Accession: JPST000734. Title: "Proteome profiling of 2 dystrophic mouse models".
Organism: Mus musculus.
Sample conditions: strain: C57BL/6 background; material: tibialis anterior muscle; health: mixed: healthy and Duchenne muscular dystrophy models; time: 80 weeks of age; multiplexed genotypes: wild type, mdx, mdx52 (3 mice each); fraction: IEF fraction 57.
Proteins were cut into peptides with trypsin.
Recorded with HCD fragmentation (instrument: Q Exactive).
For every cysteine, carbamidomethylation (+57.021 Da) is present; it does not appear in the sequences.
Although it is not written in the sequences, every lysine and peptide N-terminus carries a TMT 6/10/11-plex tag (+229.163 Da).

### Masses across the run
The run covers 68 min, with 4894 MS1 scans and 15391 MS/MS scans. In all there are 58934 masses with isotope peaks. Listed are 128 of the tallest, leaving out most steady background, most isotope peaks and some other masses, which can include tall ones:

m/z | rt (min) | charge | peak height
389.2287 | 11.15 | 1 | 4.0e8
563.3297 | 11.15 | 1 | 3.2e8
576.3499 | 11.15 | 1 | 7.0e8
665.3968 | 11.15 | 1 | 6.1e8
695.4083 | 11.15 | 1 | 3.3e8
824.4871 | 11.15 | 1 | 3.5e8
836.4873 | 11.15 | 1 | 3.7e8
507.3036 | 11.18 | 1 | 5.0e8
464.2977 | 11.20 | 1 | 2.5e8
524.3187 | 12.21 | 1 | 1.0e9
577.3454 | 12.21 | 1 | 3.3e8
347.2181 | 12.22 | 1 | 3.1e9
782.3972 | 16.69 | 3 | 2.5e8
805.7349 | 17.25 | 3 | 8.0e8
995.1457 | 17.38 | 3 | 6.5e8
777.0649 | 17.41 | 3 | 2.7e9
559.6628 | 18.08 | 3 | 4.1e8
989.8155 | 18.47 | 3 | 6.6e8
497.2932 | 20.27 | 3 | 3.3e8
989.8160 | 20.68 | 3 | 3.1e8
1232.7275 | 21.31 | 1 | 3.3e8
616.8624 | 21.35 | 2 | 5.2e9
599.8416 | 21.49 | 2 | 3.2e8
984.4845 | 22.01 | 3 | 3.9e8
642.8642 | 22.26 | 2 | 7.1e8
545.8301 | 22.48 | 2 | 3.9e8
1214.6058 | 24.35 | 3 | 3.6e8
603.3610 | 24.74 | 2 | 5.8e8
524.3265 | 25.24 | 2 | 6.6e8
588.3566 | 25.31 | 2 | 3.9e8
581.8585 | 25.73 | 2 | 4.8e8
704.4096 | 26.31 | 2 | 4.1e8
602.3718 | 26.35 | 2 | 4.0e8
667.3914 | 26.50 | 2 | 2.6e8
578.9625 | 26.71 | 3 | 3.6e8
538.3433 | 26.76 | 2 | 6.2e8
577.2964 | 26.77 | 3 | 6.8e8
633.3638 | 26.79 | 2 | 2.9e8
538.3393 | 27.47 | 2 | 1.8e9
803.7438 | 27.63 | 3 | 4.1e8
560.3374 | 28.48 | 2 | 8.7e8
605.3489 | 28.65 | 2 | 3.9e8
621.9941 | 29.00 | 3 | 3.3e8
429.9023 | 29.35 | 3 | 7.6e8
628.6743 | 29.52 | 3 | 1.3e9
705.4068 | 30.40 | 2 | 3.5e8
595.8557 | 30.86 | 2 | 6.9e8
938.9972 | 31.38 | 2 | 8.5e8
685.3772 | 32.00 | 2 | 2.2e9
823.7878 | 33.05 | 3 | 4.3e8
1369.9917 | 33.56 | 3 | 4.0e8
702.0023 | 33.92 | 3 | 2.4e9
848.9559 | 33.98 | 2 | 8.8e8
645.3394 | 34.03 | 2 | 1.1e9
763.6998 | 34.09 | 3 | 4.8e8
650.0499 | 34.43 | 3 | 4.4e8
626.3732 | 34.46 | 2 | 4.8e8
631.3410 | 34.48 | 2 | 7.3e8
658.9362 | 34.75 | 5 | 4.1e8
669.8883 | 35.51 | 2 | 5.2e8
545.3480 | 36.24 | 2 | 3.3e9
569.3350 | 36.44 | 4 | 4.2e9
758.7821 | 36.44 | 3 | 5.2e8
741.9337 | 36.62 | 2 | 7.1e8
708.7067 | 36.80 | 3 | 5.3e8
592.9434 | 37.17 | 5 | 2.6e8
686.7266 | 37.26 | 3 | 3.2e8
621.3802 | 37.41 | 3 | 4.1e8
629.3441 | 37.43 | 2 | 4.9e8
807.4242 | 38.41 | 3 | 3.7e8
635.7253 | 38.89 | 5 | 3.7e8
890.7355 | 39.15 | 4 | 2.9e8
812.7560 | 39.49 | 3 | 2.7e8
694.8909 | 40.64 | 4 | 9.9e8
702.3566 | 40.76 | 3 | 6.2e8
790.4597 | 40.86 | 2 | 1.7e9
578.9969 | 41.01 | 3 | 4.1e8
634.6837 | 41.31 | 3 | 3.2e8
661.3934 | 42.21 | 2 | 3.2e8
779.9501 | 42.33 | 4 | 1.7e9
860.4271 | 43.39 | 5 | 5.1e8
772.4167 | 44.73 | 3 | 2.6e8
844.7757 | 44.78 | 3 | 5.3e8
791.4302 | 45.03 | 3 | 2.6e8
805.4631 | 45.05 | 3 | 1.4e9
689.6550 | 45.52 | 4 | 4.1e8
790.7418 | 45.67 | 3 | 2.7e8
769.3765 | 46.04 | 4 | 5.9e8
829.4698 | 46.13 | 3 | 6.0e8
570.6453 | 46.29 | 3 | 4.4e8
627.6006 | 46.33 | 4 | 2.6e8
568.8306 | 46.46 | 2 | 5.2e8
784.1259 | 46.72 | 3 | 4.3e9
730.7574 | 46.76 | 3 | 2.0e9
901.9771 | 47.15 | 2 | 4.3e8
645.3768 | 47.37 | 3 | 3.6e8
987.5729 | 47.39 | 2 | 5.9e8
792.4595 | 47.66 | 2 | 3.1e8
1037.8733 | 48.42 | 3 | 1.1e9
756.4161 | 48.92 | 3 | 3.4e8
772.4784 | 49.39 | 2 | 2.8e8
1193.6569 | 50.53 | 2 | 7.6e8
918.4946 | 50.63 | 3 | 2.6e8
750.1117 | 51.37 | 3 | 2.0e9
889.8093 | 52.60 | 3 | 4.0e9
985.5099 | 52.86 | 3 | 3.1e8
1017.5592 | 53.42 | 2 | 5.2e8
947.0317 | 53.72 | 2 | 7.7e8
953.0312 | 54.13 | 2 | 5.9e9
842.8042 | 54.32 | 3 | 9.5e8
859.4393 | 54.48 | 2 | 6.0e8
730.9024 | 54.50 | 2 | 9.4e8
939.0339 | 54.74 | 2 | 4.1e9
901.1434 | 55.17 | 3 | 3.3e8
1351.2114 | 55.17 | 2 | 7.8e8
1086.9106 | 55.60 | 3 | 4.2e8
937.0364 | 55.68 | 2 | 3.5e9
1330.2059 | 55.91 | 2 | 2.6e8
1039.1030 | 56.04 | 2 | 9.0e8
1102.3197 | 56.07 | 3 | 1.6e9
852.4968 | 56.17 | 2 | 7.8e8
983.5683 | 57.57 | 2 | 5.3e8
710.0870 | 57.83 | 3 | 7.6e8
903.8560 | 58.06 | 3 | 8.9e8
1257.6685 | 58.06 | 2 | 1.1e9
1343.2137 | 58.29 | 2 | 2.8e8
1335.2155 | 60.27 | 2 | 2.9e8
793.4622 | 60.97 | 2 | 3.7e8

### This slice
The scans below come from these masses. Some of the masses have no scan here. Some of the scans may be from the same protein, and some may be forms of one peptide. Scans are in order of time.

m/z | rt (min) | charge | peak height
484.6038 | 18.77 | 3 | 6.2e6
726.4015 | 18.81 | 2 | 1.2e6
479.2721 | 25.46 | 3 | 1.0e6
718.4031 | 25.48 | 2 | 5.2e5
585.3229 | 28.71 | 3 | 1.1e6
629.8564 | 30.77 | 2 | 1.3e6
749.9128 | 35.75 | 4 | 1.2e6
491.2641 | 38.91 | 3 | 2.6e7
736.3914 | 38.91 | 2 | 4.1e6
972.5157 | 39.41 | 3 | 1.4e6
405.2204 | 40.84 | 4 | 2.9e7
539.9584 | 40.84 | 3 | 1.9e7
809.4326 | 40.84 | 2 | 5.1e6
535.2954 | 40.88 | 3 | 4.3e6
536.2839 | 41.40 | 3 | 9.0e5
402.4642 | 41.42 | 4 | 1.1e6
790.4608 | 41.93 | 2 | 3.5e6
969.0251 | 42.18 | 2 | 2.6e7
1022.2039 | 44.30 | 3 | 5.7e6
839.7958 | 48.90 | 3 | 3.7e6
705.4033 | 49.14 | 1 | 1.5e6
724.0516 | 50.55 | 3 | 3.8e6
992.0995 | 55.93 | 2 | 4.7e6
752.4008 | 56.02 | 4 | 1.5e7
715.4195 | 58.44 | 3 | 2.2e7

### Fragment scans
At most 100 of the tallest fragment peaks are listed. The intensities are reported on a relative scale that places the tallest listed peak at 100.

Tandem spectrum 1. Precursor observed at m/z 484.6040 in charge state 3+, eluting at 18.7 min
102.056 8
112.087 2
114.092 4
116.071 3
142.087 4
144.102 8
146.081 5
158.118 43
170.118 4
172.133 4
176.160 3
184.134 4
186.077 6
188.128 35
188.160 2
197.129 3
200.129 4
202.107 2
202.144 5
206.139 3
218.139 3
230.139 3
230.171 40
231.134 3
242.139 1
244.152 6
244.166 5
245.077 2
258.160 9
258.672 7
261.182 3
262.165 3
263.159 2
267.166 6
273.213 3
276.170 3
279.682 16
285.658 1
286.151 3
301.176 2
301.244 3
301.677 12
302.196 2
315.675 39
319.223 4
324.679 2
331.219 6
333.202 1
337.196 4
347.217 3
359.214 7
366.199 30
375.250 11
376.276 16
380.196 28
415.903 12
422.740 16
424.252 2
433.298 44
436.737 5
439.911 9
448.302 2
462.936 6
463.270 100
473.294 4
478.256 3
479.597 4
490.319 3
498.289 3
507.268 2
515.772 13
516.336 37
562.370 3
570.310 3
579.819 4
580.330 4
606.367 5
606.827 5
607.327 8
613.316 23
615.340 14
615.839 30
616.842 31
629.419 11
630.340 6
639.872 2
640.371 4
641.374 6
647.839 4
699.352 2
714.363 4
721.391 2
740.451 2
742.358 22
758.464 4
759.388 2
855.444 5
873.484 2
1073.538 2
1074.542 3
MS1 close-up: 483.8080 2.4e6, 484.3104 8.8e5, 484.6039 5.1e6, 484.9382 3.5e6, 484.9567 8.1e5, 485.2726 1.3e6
Call: ERDELM(ox)GK
P(correct): 0.99
Peaks accounted for:
y1 +K	376.276
y2 +G	433.298
y3 +M(ox)	580.330
y4^2 +L	347.217
b1 +E	359.214
b2^2 +R	258.160
b3 +D	630.340
b3^2	315.675
b4 +E	759.388
b4^2	380.196
b5^2 +L	436.737
y3-CH4SO	516.336
y4-CH4SO	629.419
y5-CH4SO	758.464
y6-CH4SO	873.484
b2-NH3	498.289
b3-NH3	613.316
b4-NH3	742.358
b5-NH3	855.444
a1	331.219
p-CH4SO^3	463.270
imm E	102.056
imm R-NH3	112.087
cleaved tag	230.171

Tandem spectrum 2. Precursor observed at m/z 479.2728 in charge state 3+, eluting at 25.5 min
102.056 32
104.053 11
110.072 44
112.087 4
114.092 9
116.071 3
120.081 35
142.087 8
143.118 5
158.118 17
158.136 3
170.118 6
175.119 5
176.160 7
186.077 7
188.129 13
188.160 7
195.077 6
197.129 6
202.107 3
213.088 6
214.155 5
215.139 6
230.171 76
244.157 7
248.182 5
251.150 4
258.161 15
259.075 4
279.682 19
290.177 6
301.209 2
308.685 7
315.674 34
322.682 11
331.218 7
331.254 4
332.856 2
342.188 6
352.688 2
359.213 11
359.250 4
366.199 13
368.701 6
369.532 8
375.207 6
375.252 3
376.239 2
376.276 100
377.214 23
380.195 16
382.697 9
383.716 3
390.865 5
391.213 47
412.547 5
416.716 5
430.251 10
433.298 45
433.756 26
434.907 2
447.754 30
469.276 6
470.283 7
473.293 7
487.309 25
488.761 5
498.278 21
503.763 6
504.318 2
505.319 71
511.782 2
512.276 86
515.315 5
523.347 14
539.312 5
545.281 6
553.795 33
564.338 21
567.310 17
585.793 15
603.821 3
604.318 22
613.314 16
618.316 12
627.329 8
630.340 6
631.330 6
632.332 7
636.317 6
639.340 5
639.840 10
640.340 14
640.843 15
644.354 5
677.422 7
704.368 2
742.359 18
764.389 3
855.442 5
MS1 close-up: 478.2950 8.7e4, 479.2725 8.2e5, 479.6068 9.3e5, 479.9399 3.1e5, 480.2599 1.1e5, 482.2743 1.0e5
Against scan 1, this peptide measures about 15.99 Da lighter. Recurring here: scan 1's b1, b2^2, b3, b3^2, b4^2, y1 and y2. Moved by the same mass: scan 1's y3 to 564.338.
Call: ERDELMGK
P(correct): 0.99
Peaks accounted for:
y1 +K	376.276
y2 +G	433.298
y3 +M	564.338
y4 +L	677.422
b1 +E	359.213
b2 +R	515.315
b2^2	258.161
b3 +D	630.340
b3^2	315.674
b4^2 +E	380.195
y1-NH3	359.250
b3-NH3	613.314
b4-NH3	742.359
b5-NH3	855.442
a1	331.218
imm E	102.056
imm M	104.053
imm R-NH3	112.087
cleaved tag	230.171

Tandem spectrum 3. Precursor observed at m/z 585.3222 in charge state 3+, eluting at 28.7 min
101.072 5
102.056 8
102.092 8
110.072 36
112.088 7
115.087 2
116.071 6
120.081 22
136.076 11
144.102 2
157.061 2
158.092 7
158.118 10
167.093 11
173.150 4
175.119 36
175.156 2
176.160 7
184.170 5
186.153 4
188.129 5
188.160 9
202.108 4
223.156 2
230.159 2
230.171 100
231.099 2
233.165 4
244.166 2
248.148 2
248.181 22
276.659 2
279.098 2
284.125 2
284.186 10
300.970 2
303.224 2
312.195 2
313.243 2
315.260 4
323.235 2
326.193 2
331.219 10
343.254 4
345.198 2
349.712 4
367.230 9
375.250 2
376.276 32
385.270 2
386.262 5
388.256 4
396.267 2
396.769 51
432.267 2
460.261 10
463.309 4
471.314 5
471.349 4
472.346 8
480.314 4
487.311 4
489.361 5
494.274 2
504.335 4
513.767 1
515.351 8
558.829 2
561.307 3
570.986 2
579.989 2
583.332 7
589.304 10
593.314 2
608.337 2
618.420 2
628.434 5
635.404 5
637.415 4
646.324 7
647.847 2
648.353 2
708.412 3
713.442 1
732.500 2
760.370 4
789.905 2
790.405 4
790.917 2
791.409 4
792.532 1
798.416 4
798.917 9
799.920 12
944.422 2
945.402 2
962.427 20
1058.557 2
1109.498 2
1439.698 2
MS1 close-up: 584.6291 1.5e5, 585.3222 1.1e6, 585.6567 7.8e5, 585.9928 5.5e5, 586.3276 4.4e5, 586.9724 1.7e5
Call: TEEGNSDFLKR
P(correct): 0.99
Peaks accounted for:
y1 +R	175.119
y3^2 +LK	323.235
y4 +F	792.532
y4^2	396.769
y8^2	583.332
y9^2 +E	647.847
b1 +T	331.219
b2 +E	460.261
b3 +E	589.304
b4 +G	646.324
b5 +N	760.370
b7 +SD	962.427
b8 +F	1109.498
y1-NH3	158.092
y2-NH3	515.351
y3-NH3	628.434
y4-NH3^2	388.256
b7-H2O	944.422
b7-NH3	945.402
a1	303.224
a2	432.267
a3	561.307
FLK internal	618.420
imm E	102.056
imm R-NH3	112.088
imm F	120.081
cleaved tag	230.171
y9^2 isotope	648.353

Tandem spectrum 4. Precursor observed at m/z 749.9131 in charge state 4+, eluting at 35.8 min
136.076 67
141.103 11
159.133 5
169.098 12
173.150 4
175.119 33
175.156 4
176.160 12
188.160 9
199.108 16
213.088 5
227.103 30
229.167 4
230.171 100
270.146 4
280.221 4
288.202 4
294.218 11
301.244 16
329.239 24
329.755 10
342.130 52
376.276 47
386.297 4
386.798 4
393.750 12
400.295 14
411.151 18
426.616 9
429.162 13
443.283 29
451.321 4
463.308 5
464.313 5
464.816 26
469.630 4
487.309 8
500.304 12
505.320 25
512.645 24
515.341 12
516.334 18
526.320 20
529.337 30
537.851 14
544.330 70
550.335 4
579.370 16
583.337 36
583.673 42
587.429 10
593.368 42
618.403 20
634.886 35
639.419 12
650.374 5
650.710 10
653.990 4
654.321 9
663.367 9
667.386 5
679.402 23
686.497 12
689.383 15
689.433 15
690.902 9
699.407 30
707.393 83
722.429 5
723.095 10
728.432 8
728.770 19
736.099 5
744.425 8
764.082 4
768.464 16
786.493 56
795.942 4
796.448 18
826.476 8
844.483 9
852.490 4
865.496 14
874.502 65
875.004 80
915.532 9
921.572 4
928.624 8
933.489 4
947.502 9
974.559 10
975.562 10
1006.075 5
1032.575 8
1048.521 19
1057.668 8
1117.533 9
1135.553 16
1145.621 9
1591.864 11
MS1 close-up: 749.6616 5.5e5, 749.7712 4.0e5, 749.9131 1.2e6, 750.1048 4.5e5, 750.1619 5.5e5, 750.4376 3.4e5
Call: VNTYPEDSLPDEEKSSTIKR via the M+1 peak
P(correct): 0.99
Peaks accounted for:
y1 +R	175.119
y7^2	639.419
y7^3	426.616
y8^3 +E	469.630
y9^2 +E	768.464
y9^3	512.645
y11^2 +PD	874.502
y11^3	583.337
y13^2 +SL	974.559
b1 +V	329.239
b2 +N	443.283
b3 +T	544.330
b4 +Y	707.393
b6 +PE	933.489
b7 +D	1048.521
b8 +S	1135.553
y11-H2O^2	865.496
b3-H2O	526.320
b4-H2O	689.383
b8-H2O	1117.533
a1	301.244
a3	516.334
a4	679.402
PED internal	342.130
PEDS internal	429.162
imm Y	136.076
cleaved tag	230.171
y11^3 isotope	583.673
y11^2 isotope	875.004

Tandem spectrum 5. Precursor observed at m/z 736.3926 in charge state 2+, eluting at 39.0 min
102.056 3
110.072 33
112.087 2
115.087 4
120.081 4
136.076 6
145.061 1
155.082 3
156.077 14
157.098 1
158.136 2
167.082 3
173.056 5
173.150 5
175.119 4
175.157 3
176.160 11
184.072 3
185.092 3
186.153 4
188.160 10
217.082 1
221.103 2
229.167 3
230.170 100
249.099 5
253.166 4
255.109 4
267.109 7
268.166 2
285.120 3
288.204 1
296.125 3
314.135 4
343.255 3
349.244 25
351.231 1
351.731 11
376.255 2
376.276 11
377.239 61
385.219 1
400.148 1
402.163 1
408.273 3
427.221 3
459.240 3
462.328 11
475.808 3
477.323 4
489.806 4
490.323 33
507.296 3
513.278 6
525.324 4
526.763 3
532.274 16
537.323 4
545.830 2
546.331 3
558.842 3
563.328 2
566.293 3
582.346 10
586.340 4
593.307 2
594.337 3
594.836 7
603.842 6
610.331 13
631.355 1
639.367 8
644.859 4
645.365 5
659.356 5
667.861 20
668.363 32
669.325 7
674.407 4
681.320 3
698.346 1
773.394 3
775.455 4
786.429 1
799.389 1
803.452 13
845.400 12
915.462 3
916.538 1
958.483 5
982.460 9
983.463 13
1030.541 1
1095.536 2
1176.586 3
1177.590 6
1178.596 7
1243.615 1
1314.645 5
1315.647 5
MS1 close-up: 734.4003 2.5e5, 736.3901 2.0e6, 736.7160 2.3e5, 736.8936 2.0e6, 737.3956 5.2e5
Call: FLPSELRDEH
P(correct): 0.99
Peaks accounted for:
y1 +H	156.077
y2 +E	285.120
y3 +D	400.148
y5 +LR	669.325
y8 +PSE	982.460
y9 +L	1095.536
b1 +F	377.239
b2 +L	490.323
b4 +PS	674.407
b5 +E	803.452
b6 +L	916.538
b8^2 +RD	594.337
y2-H2O	267.109
a1	349.244
a2	462.328
a5	775.455
PSE-H2O internal	296.125
PSE internal	314.135
LRD internal	385.219
LPSE internal	427.221
PSELRD internal	698.346
imm E	102.056
imm H	110.072
imm R-NH3	112.087
imm F	120.081
cleaved tag	230.170

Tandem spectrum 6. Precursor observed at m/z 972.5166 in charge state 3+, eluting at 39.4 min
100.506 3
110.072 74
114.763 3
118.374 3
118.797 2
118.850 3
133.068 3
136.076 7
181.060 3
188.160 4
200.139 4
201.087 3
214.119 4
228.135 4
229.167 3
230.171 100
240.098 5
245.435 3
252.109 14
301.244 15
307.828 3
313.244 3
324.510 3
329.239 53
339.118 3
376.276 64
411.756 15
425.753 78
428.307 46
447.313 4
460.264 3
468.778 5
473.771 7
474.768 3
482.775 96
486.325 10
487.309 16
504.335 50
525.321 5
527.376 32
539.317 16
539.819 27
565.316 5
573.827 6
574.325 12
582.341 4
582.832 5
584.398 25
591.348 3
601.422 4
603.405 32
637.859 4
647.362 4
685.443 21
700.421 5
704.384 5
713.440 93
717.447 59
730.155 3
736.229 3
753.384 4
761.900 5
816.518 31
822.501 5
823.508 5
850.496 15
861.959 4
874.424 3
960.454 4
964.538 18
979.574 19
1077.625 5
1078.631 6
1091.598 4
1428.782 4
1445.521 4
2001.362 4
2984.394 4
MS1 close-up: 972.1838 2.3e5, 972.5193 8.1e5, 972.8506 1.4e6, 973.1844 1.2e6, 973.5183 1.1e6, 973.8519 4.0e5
Call: VVVGEHNLSQNDGTEQYVNVQK
P(correct): 0.99
Peaks accounted for:
y1 +K	376.276
y2 +Q	504.335
y3 +V	603.405
y4 +N	717.447
y5 +V	816.518
y6 +Y	979.574
b1 +V	329.239
b2 +V	428.307
b3 +V	527.376
b4 +G	584.398
b5 +E	713.440
b6 +H	850.496
b6^2	425.753
b7 +N	964.538
b7^2	482.775
b8 +L	1077.625
b8^2	539.317
b9^2 +S	582.832
y2-H2O	486.325
y2-NH3	487.309
y4-NH3	700.421
b7-H2O^2	473.771
b9-H2O^2	573.827
b9-NH3^2	574.325
b10-H2O^2	637.859
a1	301.244
a5	685.443
a6	822.501
NL-CO internal	200.139
VN internal	214.119
NL internal	228.135
HN internal	252.109
imm H	110.072
imm Y	136.076
cleaved tag	230.171
b8 isotope	1078.631

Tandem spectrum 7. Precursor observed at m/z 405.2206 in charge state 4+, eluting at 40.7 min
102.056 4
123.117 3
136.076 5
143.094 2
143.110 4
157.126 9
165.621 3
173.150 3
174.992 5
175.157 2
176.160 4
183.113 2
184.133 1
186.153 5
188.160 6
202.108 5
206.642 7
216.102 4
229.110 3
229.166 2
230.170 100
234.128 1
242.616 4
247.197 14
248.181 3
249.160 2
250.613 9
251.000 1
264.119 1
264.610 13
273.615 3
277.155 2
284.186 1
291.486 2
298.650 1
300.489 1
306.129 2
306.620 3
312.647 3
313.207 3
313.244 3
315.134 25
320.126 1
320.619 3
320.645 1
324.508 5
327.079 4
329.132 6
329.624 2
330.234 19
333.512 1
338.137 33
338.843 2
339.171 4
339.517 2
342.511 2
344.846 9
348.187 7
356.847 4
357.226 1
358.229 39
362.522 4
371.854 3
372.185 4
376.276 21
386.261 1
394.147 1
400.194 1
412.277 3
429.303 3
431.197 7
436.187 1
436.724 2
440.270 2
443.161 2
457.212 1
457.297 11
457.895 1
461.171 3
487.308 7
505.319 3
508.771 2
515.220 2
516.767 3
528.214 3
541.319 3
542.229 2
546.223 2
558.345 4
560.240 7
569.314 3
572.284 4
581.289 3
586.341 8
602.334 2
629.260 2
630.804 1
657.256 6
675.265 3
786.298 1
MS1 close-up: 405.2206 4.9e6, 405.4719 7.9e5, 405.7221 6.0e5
Call: QVEYLVNEK, carrying a calcium ion in place of two protons (+37.947 Da) at an undetermined site
P(correct): 0.90
Peaks accounted for:
y1 +K	376.276
y6^2	516.767
y7^2 +E	581.289
b1 +Q	358.229
b2 +V	457.297
b3 +E	586.341
y3-NH3^2	320.645
y7-H2O^2	572.284
b2-NH3	440.270
b3-NH3	569.314
a1	330.234
a2	429.303
a3	558.345
imm E	102.056
imm Y	136.076
cleaved tag	230.170

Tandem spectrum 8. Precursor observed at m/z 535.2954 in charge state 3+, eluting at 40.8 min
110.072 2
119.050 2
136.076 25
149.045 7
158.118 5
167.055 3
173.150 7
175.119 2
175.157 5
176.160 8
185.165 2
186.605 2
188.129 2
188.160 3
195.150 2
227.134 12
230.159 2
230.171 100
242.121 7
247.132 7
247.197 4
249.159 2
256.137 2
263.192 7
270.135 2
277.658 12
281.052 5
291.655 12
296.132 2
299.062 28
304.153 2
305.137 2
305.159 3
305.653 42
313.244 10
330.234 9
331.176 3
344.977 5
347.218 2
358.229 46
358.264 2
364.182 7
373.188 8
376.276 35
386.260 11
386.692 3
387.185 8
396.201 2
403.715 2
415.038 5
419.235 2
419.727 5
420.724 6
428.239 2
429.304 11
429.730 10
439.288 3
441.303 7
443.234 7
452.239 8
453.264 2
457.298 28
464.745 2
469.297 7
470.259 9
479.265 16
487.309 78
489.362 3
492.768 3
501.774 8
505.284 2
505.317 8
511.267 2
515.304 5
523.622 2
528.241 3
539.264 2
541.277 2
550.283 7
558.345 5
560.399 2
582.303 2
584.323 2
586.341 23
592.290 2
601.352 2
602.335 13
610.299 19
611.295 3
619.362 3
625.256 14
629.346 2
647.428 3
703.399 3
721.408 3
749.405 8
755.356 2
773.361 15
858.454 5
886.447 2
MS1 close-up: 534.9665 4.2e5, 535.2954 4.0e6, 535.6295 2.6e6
Compared with scan 7, this peptide measures about 13.99 Da lighter. The peaks in common include that scan's b1, b2 and y1.
Call: QVEYLVNEK + an aluminium ion in place of three protons (+23.958 Da) (site open)
P(correct): 0.90
Peaks accounted for:
y1 +K	376.276
y2 +E	505.317
y3 +N	619.362
b1 +Q	358.229
b2 +V	457.298
b3 +E(al)	610.299
b4 +Y	773.361
b5 +L	886.447
y1-H2O	358.264
y2-H2O	487.309
y3-H2O	601.352
y3-NH3	602.335
b2-H2O	439.288
b3-H2O	592.290
b4-H2O	755.356
a1	330.234
a2	429.304
a3	582.303
a5	858.454
imm Y	136.076
cleaved tag	230.171

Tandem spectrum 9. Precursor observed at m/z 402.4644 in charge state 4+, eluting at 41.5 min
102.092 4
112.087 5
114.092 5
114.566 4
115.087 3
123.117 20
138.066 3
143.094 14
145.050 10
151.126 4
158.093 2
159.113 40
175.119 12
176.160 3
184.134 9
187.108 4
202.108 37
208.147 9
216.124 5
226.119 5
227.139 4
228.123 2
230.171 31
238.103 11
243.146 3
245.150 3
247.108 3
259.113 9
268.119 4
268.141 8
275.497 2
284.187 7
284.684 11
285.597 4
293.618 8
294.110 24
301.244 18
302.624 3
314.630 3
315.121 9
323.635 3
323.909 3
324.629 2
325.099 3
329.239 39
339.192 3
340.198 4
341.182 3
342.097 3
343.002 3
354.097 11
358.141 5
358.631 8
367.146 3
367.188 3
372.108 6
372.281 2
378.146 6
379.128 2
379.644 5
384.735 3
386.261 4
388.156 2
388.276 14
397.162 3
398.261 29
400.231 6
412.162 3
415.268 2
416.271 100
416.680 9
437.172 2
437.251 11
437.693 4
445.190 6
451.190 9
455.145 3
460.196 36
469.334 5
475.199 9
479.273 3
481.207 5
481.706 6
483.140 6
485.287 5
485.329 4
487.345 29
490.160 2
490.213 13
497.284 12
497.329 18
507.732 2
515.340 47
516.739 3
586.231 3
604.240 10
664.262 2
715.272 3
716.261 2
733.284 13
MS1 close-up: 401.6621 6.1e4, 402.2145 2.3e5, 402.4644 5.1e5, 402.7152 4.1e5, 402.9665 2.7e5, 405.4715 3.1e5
Call: VSVISVEEPPQR with a calcium ion in place of two protons (+37.947 Da) (unlocalised)
P(correct): 0.90
Peaks accounted for:
y1 +R	175.119
y3 +PQ	400.231
y4 +P	497.284
y6^2 +EE(ca)	397.162
y8^2 +SV	490.213
b1 +V	329.239
b2 +S	416.271
b3 +V	515.340
y1-NH3	158.093
y4-H2O	479.273
y5-H2O^2	323.635
y6-H2O^2	388.156
y7-H2O^2	437.693
y8-H2O^2	481.207
b2-H2O	398.261
b3-H2O	497.329
a1	301.244
a2	388.276
a3	487.345
SVEE(ca) internal	483.140
E(ca)PPQ internal	490.160
imm R-NH3	112.087
cleaved tag	230.171

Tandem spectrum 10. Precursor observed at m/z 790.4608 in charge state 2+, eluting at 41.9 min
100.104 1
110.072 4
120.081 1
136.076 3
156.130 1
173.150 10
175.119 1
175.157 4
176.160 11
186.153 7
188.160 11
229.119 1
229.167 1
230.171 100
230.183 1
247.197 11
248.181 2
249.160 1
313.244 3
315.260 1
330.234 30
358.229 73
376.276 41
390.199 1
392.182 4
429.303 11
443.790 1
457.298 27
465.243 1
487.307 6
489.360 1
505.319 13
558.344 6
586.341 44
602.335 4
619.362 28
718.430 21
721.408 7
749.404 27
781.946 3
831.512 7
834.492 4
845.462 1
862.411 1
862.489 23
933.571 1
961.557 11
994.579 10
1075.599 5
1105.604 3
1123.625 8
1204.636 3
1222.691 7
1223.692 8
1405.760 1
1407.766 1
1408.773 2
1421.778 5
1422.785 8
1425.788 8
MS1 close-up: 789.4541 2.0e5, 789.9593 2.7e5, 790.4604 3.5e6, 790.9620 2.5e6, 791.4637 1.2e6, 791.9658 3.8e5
Relative to scan 8, the neutral mass is about 23.96 Da lighter. Shared peaks include that scan's b1, b2, y1, y2 and y3. Shifted by that mass: that scan's b3 to 586.341, b4 to 749.404, b5 to 862.489.
Call: QVEYLVNEK
P(correct): 0.99
Peaks accounted for:
y1 +K	376.276
y2 +E	505.319
y3 +N	619.362
y4 +V	718.430
y5 +L	831.512
y6 +Y	994.579
y7 +E	1123.625
y8 +V	1222.691
b1 +Q	358.229
b2 +V	457.298
b3 +E	586.341
b4 +Y	749.404
b5 +L	862.489
b6 +V	961.557
b7 +N	1075.599
b8 +E	1204.636
y2-H2O	487.307
y3-NH3	602.335
y7-H2O	1105.604
b5-NH3	845.462
a1	330.234
a2	429.303
a3	558.344
a4	721.408
a5	834.492
p-NH3^2	781.946
VE internal	229.119
VEY internal	392.182
imm Y	136.076
cleaved tag	230.171
y8 isotope	1223.692

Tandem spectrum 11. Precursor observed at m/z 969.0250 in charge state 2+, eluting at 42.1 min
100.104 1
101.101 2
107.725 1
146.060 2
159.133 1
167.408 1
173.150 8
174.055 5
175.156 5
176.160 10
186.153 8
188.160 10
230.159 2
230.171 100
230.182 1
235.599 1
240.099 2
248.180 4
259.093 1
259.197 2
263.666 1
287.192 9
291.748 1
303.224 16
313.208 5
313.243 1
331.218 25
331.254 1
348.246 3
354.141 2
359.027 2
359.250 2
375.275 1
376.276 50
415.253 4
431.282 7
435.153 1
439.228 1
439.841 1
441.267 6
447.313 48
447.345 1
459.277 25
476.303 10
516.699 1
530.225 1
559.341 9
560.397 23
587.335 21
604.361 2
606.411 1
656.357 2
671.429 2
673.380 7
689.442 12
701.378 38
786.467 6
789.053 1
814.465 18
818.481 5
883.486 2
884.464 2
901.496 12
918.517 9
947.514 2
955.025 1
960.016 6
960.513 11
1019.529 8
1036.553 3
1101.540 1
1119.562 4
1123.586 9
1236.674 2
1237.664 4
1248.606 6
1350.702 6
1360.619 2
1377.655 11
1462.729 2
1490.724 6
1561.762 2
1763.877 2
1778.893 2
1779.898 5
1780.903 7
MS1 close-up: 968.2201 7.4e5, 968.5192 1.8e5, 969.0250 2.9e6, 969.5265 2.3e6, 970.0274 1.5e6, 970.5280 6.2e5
Call: TQQNLSW(diox)EEIAK
P(correct): 0.90
Peaks accounted for:
y1 +K	376.276
y2 +A	447.313
y3 +I	560.397
y4 +E	689.442
y5 +E	818.481
y6 +W(diox)	1036.553
y7 +S	1123.586
y8 +L	1236.674
y9 +N	1350.702
b1 +T	331.218
b2 +Q	459.277
b3 +Q	587.335
b4 +N	701.378
b5 +L	814.465
b6 +S	901.496
b7 +W(diox)	1119.562
b8 +E	1248.606
b9 +E	1377.655
b10 +I	1490.724
b11 +A	1561.762
y1-NH3	359.250
y4-H2O	671.429
y6-NH3	1019.529
b2-H2O	441.267
b6-H2O	883.486
b6-NH3	884.464
b9-NH3	1360.619
a1	303.224
a2	431.282
a3	559.341
a4	673.380
a5	786.467
p-H2O^2	960.016
p-NH3^2	960.513
EE internal	259.093
SW(diox)E internal	435.153
cleaved tag	230.171

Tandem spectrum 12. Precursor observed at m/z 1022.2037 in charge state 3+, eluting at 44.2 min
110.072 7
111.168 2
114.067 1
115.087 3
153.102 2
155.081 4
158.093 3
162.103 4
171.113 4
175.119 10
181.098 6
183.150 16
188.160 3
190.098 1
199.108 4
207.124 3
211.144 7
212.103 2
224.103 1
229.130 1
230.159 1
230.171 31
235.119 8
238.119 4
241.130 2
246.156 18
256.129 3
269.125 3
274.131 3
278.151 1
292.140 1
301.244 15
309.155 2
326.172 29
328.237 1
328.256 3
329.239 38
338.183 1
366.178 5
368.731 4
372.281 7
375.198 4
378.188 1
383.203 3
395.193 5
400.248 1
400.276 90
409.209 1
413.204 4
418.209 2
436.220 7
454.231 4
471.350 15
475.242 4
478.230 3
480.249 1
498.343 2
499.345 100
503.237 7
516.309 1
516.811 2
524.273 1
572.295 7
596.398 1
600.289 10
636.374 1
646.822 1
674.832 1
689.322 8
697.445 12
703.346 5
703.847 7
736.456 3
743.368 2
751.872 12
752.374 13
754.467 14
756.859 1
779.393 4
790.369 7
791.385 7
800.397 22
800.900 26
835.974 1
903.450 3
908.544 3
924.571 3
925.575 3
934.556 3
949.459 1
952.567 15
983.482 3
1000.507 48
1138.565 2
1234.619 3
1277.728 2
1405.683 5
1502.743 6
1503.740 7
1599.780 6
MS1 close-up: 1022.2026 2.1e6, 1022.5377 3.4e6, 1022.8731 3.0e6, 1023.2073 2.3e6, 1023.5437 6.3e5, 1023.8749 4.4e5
Call: VAVPTGPTPLDSTPPGGGPHPLTGQEEAR
P(correct): 0.99
Peaks accounted for:
y1 +R	175.119
y2 +A	246.156
y3 +E	375.198
y6 +GQE	689.322
y7 +T	790.369
y8 +L	903.450
y9 +P	1000.507
y11 +PH	1234.619
y13^2 +GG	674.832
y14 +G	1405.683
y14^2	703.346
y15 +P	1502.743
y15^2	751.872
y16 +P	1599.780
y16^2	800.397
b1 +V	329.239
b2 +A	400.276
b3 +V	499.345
b4 +P	596.398
b5 +T	697.445
b6 +G	754.467
b8 +PT	952.567
b11 +PLD	1277.728
y1-NH3	158.093
y2-NH3	229.130
y9-NH3	983.482
b6-H2O	736.456
b8-H2O	934.556
a1	301.244
a2	372.281
a3	471.350
a8	924.571
GP internal	155.081
AV internal	171.113
PT-H2O internal	181.098
PL-CO internal	183.150
PT internal	199.108
PH-CO internal	207.124
PL internal	211.144
PGG internal	212.103
PH internal	235.119
PTG-H2O internal	238.119
PTG internal	256.129
PGGG internal	269.125
GPH internal	292.140
PPGG internal	309.155
PLD internal	326.172
PPGGG internal	366.178
PLDS internal	413.204
PTGPT internal	454.231
PGGGPH internal	503.237
PTPLD internal	524.273
imm H	110.072
cleaved tag	230.171
y14^2 isotope	703.847
y15^2 isotope	752.374
y16^2 isotope	800.900
a8 isotope	925.575
y15 isotope	1503.740

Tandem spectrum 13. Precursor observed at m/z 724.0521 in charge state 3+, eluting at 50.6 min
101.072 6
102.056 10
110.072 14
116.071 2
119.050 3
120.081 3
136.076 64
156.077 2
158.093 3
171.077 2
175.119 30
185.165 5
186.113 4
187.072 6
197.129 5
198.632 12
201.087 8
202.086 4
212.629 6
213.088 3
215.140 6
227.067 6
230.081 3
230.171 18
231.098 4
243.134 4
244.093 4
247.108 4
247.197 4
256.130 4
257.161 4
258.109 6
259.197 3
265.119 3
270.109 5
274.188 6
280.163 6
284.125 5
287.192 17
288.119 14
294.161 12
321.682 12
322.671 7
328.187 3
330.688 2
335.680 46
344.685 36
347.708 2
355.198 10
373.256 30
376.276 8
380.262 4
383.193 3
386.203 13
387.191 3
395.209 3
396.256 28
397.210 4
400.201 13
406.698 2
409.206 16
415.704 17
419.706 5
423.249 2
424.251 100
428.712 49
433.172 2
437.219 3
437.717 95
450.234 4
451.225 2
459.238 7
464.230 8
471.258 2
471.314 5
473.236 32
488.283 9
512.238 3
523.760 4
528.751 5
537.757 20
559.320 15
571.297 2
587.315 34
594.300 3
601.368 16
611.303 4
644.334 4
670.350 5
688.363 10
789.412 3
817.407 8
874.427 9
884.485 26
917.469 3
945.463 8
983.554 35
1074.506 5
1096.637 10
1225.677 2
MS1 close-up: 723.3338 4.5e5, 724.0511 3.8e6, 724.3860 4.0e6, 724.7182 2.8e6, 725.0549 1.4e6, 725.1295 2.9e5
Call: GHYTEGAELVD(-h2o)SVLDVVR
P(correct): 0.65
Close rivals: GHYTEGAELVDS(-h2o)VLDVVR [0.20]
Peaks accounted for (first sequence):
y1 +R	175.119
y2 +V	274.188
y3 +V	373.256
y4 +D	488.283
y5 +L	601.368
y8 +D(-h2o)SV	884.485
y9 +V	983.554
y10 +L	1096.637
y11 +E	1225.677
b1 +G	287.192
b2 +H	424.251
b2^2	212.629
b3 +Y	587.315
b3^2	294.161
b4 +T	688.363
b4^2	344.685
b5 +E	817.407
b5^2	409.206
b6 +G	874.427
b6^2	437.717
b7 +A	945.463
b7^2	473.236
b8 +E	1074.506
b8^2	537.757
b9^2 +L	594.300
y1-NH3	158.093
y2-NH3	257.161
y4-NH3	471.258
b4-H2O	670.350
b4-H2O^2	335.680
b5-H2O^2	400.201
b6-H2O^2	428.712
b7-H2O^2	464.230
b8-H2O^2	528.751
a1	259.197
a2	396.256
a3	559.320
a5	789.412
a7	917.469
EG internal	187.072
AE internal	201.087
TE-H2O internal	213.088
EL-CO internal	215.140
TE internal	231.098
EL internal	243.134
YT-H2O internal	247.108
EGA internal	258.109
YT internal	265.119
TEG-H2O internal	270.109
VD(-h2o)S internal	284.125
TEG internal	288.119
VLD internal	328.187
VD(-h2o)SV internal	383.193
LVD(-h2o)S internal	397.210
imm E	102.056
imm H	110.072
imm Y	136.076
cleaved tag	230.171

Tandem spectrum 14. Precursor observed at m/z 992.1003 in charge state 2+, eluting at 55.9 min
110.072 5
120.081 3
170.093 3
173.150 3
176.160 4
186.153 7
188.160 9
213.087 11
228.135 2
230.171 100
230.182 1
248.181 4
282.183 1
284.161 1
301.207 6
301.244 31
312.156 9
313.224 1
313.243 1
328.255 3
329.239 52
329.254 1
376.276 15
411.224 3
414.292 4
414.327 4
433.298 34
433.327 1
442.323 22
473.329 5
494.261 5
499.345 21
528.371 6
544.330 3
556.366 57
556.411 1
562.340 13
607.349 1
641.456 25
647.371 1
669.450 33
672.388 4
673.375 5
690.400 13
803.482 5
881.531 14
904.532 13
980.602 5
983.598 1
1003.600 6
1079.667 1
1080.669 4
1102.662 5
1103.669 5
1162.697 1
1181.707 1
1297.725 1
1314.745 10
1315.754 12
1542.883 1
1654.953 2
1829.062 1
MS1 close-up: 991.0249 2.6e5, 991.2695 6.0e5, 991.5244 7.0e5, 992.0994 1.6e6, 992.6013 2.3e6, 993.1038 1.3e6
Call: VLGGLPDVVTIQEGK
P(correct): 0.99
Peaks accounted for:
y1 +K	376.276
y2 +G	433.298
y3 +E	562.340
y4 +Q	690.400
y5 +I	803.482
y6 +T	904.532
y7 +V	1003.600
y8 +V	1102.662
y10 +PD	1314.745
y14	1654.953
b1 +V	329.239
b2 +L	442.323
b3 +G	499.345
b4 +G	556.366
b5 +L	669.450
b7 +PD	881.531
b8 +V	980.602
b9 +V	1079.667
y3-H2O	544.330
y4-H2O	672.388
y4-NH3	673.375
y10-NH3	1297.725
b10-H2O	1162.697
a1	301.244
a2	414.327
a4	528.371
a5	641.456
PD internal	213.087
LGG internal	228.135
PDV internal	312.156
PDVV internal	411.224
cleaved tag	230.171
y8 isotope	1103.669
y10 isotope	1315.754

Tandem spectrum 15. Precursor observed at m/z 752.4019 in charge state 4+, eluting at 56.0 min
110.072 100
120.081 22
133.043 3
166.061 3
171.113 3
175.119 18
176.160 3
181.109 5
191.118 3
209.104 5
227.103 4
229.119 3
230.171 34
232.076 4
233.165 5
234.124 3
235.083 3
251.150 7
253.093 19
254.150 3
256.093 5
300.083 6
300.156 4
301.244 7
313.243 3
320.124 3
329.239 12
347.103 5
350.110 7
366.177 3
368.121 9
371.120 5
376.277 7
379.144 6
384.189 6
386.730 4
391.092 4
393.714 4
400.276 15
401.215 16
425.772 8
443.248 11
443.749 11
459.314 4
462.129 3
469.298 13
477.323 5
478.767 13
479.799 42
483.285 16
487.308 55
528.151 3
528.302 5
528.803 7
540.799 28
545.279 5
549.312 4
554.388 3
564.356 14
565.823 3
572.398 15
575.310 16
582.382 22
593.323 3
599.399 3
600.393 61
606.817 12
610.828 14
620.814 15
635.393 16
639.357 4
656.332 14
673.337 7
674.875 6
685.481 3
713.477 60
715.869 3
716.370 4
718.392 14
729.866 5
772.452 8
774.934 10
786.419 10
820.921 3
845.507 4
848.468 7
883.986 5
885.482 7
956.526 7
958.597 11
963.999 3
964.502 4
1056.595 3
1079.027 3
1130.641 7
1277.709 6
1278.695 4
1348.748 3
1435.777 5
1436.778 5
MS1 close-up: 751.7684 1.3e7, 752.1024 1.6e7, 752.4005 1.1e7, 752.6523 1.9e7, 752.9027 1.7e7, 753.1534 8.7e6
Call: VASILHDDCAFLSAFGDLSKPER
P(correct): 0.99
Peaks accounted for:
y1 +R	175.119
y3 +PE	401.215
y5 +SK	845.507
y6 +L	958.597
y6^2	479.799
y8 +GD	1130.641
y8^2	565.823
y9 +F	1277.709
y9^2	639.357
y10 +A	1348.748
y10^2	674.875
y11 +S	1435.777
y11^2	718.392
y12^2 +L	774.934
y13^2 +F	848.468
y14^2 +A	883.986
y15^2 +C	963.999
y17^2 +DD	1079.027
b1 +V	329.239
b2 +A	400.276
b3 +S	487.308
b4 +I	600.393
b5 +L	713.477
b6^2 +H	425.772
b7^2 +D	483.285
b8^2 +D	540.799
b9^2 +C	620.814
b10^2 +A	656.332
b11^2 +F	729.866
y3-NH3	384.189
y7-NH3	1056.595
y7-H2O^2	528.302
y7-NH3^2	528.803
b3-H2O	469.298
b4-H2O	582.382
b13-H2O^2	820.921
a1	301.244
a3	459.314
a4	572.398
a5	685.481
PE internal	227.103
DL internal	229.119
CA internal	232.076
LH internal	251.150
HD internal	253.093
FGD internal	320.124
DCA internal	347.103
LHD internal	366.177
HDD internal	368.121
CAF internal	379.144
DDC internal	391.092
DDCA internal	462.129
HDDC internal	528.151
imm H	110.072
imm F	120.081
imm C(cam)	133.043
cleaved tag	230.171
y15^2 isotope	964.502
y11 isotope	1436.778
Likely interfering peptide: EADQLVAVEALIHASTK, charge 3, m/z 751.77; its peaks: y1 376.277, y2 477.323, b3 545.279, y3 564.356, y4 635.393, b4 673.337, y5 772.452, b5 786.419, b7 956.526

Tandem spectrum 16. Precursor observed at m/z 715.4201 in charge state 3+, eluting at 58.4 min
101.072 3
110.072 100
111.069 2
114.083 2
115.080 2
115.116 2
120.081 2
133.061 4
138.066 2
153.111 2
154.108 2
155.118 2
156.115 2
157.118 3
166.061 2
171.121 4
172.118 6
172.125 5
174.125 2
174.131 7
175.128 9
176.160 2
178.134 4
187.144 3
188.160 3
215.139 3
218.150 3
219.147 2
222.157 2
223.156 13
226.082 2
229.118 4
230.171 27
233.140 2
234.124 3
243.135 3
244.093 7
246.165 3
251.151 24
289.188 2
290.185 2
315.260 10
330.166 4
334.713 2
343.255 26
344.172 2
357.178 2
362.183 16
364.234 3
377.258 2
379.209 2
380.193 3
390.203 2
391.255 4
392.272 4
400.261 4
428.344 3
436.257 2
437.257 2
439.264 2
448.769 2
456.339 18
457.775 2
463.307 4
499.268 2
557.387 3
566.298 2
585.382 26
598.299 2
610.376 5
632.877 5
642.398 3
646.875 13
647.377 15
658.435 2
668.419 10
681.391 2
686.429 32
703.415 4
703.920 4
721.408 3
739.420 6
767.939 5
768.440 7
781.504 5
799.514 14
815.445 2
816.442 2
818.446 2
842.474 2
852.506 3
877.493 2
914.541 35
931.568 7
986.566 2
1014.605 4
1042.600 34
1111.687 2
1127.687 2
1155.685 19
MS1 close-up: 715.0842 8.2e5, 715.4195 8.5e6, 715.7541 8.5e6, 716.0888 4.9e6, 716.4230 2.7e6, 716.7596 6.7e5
Call: LLETIDQLHLEYAK
P(correct): 0.75
Peaks accounted for:
y3 +YAK	610.376
y4 +E	739.420
y5 +L	852.506
b1 +L	343.255
b2 +L	456.339
b3 +E	585.382
b4 +T	686.429
b5 +I	799.514
b6 +D	914.541
b7 +Q	1042.600
b8 +L	1155.685
b9^2 +H	646.875
b10^2 +L	703.415
b11^2 +E	767.939
y4-H2O	721.408
b4-H2O	668.419
b5-H2O	781.504
a1	315.260
a2	428.344
a3	557.387
a4	658.435
a7	1014.605
a8	1127.687
TI-CO internal	187.144
TI internal	215.139
LH-CO internal	223.156
ID internal	229.118
LE internal	243.135
DQ internal	244.093
LH internal	251.151
TID internal	330.166
IDQ internal	357.178
HLE-H2O internal	362.183
LHL internal	364.234
QLH internal	379.209
HLE internal	380.193
imm Q	101.072
imm H	110.072
cleaved tag	230.171
b9^2 isotope	647.377
b10^2 isotope	703.920
b11^2 isotope	768.440

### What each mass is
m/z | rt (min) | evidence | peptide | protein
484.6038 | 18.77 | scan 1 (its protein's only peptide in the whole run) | ERDELM(ox)GK | Filip1 (rests on one peptide)
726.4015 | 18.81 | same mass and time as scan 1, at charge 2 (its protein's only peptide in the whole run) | ERDELM(ox)GK | Filip1 (rests on one peptide)
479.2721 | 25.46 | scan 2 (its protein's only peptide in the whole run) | ERDELMGK | Filip1 (rests on one peptide)
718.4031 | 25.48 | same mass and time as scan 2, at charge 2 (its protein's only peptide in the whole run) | ERDELMGK | Filip1 (rests on one peptide)
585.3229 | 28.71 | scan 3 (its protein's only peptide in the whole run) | TEEGNSDFLKR | Sos2 (rests on one peptide)
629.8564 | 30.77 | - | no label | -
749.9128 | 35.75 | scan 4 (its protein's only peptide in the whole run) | VNTYPEDSLPDEEKSSTIKR via the M+1 peak | Map4k5 (rests on one peptide)
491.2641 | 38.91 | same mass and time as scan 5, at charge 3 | FLPSELRDEH | Tln1
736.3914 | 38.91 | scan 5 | FLPSELRDEH | Tln1
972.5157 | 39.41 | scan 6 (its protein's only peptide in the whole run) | VVVGEHNLSQNDGTEQYVNVQK | Cela1 (rests on one peptide)
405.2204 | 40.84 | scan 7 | QVEYLVNEK, carrying a calcium ion in place of two protons (+37.947 Da) at an undetermined site | Got1
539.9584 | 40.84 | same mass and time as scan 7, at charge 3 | QVEYLVNEK plus a calcium ion in place of two protons (+37.947 Da), site not determined | Got1
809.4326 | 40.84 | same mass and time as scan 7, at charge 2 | QVEYLVNEK plus a calcium ion in place of two protons (+37.947 Da), site not determined | Got1
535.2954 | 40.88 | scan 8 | QVEYLVNEK with an aluminium ion in place of three protons (+23.958 Da) (unlocalised) | Got1
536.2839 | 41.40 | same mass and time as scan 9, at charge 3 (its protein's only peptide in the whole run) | VSVISVEEPPQR, carrying a calcium ion in place of two protons (+37.947 Da) at an undetermined site | Etfb (rests on one peptide)
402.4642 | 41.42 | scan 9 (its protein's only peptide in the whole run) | VSVISVEEPPQR + a calcium ion in place of two protons (+37.947 Da) (site open) | Etfb (rests on one peptide)
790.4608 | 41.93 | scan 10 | QVEYLVNEK | Got1
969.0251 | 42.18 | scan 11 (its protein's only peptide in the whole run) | TQQNLSW(diox)EEIAK | Coq5 (rests on one peptide)
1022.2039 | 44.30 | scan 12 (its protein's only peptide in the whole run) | VAVPTGPTPLDSTPPGGGPHPLTGQEEAR | Usp19 (rests on one peptide)
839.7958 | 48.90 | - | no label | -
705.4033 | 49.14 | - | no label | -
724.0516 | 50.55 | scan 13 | GHYTEGAELVD(-h2o)SVLDVVR (site uncertain) | Tubb5 (or a close relative)
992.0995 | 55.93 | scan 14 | VLGGLPDVVTIQEGK | Myom1
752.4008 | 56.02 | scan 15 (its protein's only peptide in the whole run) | VASILHDDCAFLSAFGDLSKPER | Erp44 (rests on one peptide)
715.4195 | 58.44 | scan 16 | LLETIDQLHLEYAK (uncertain) | -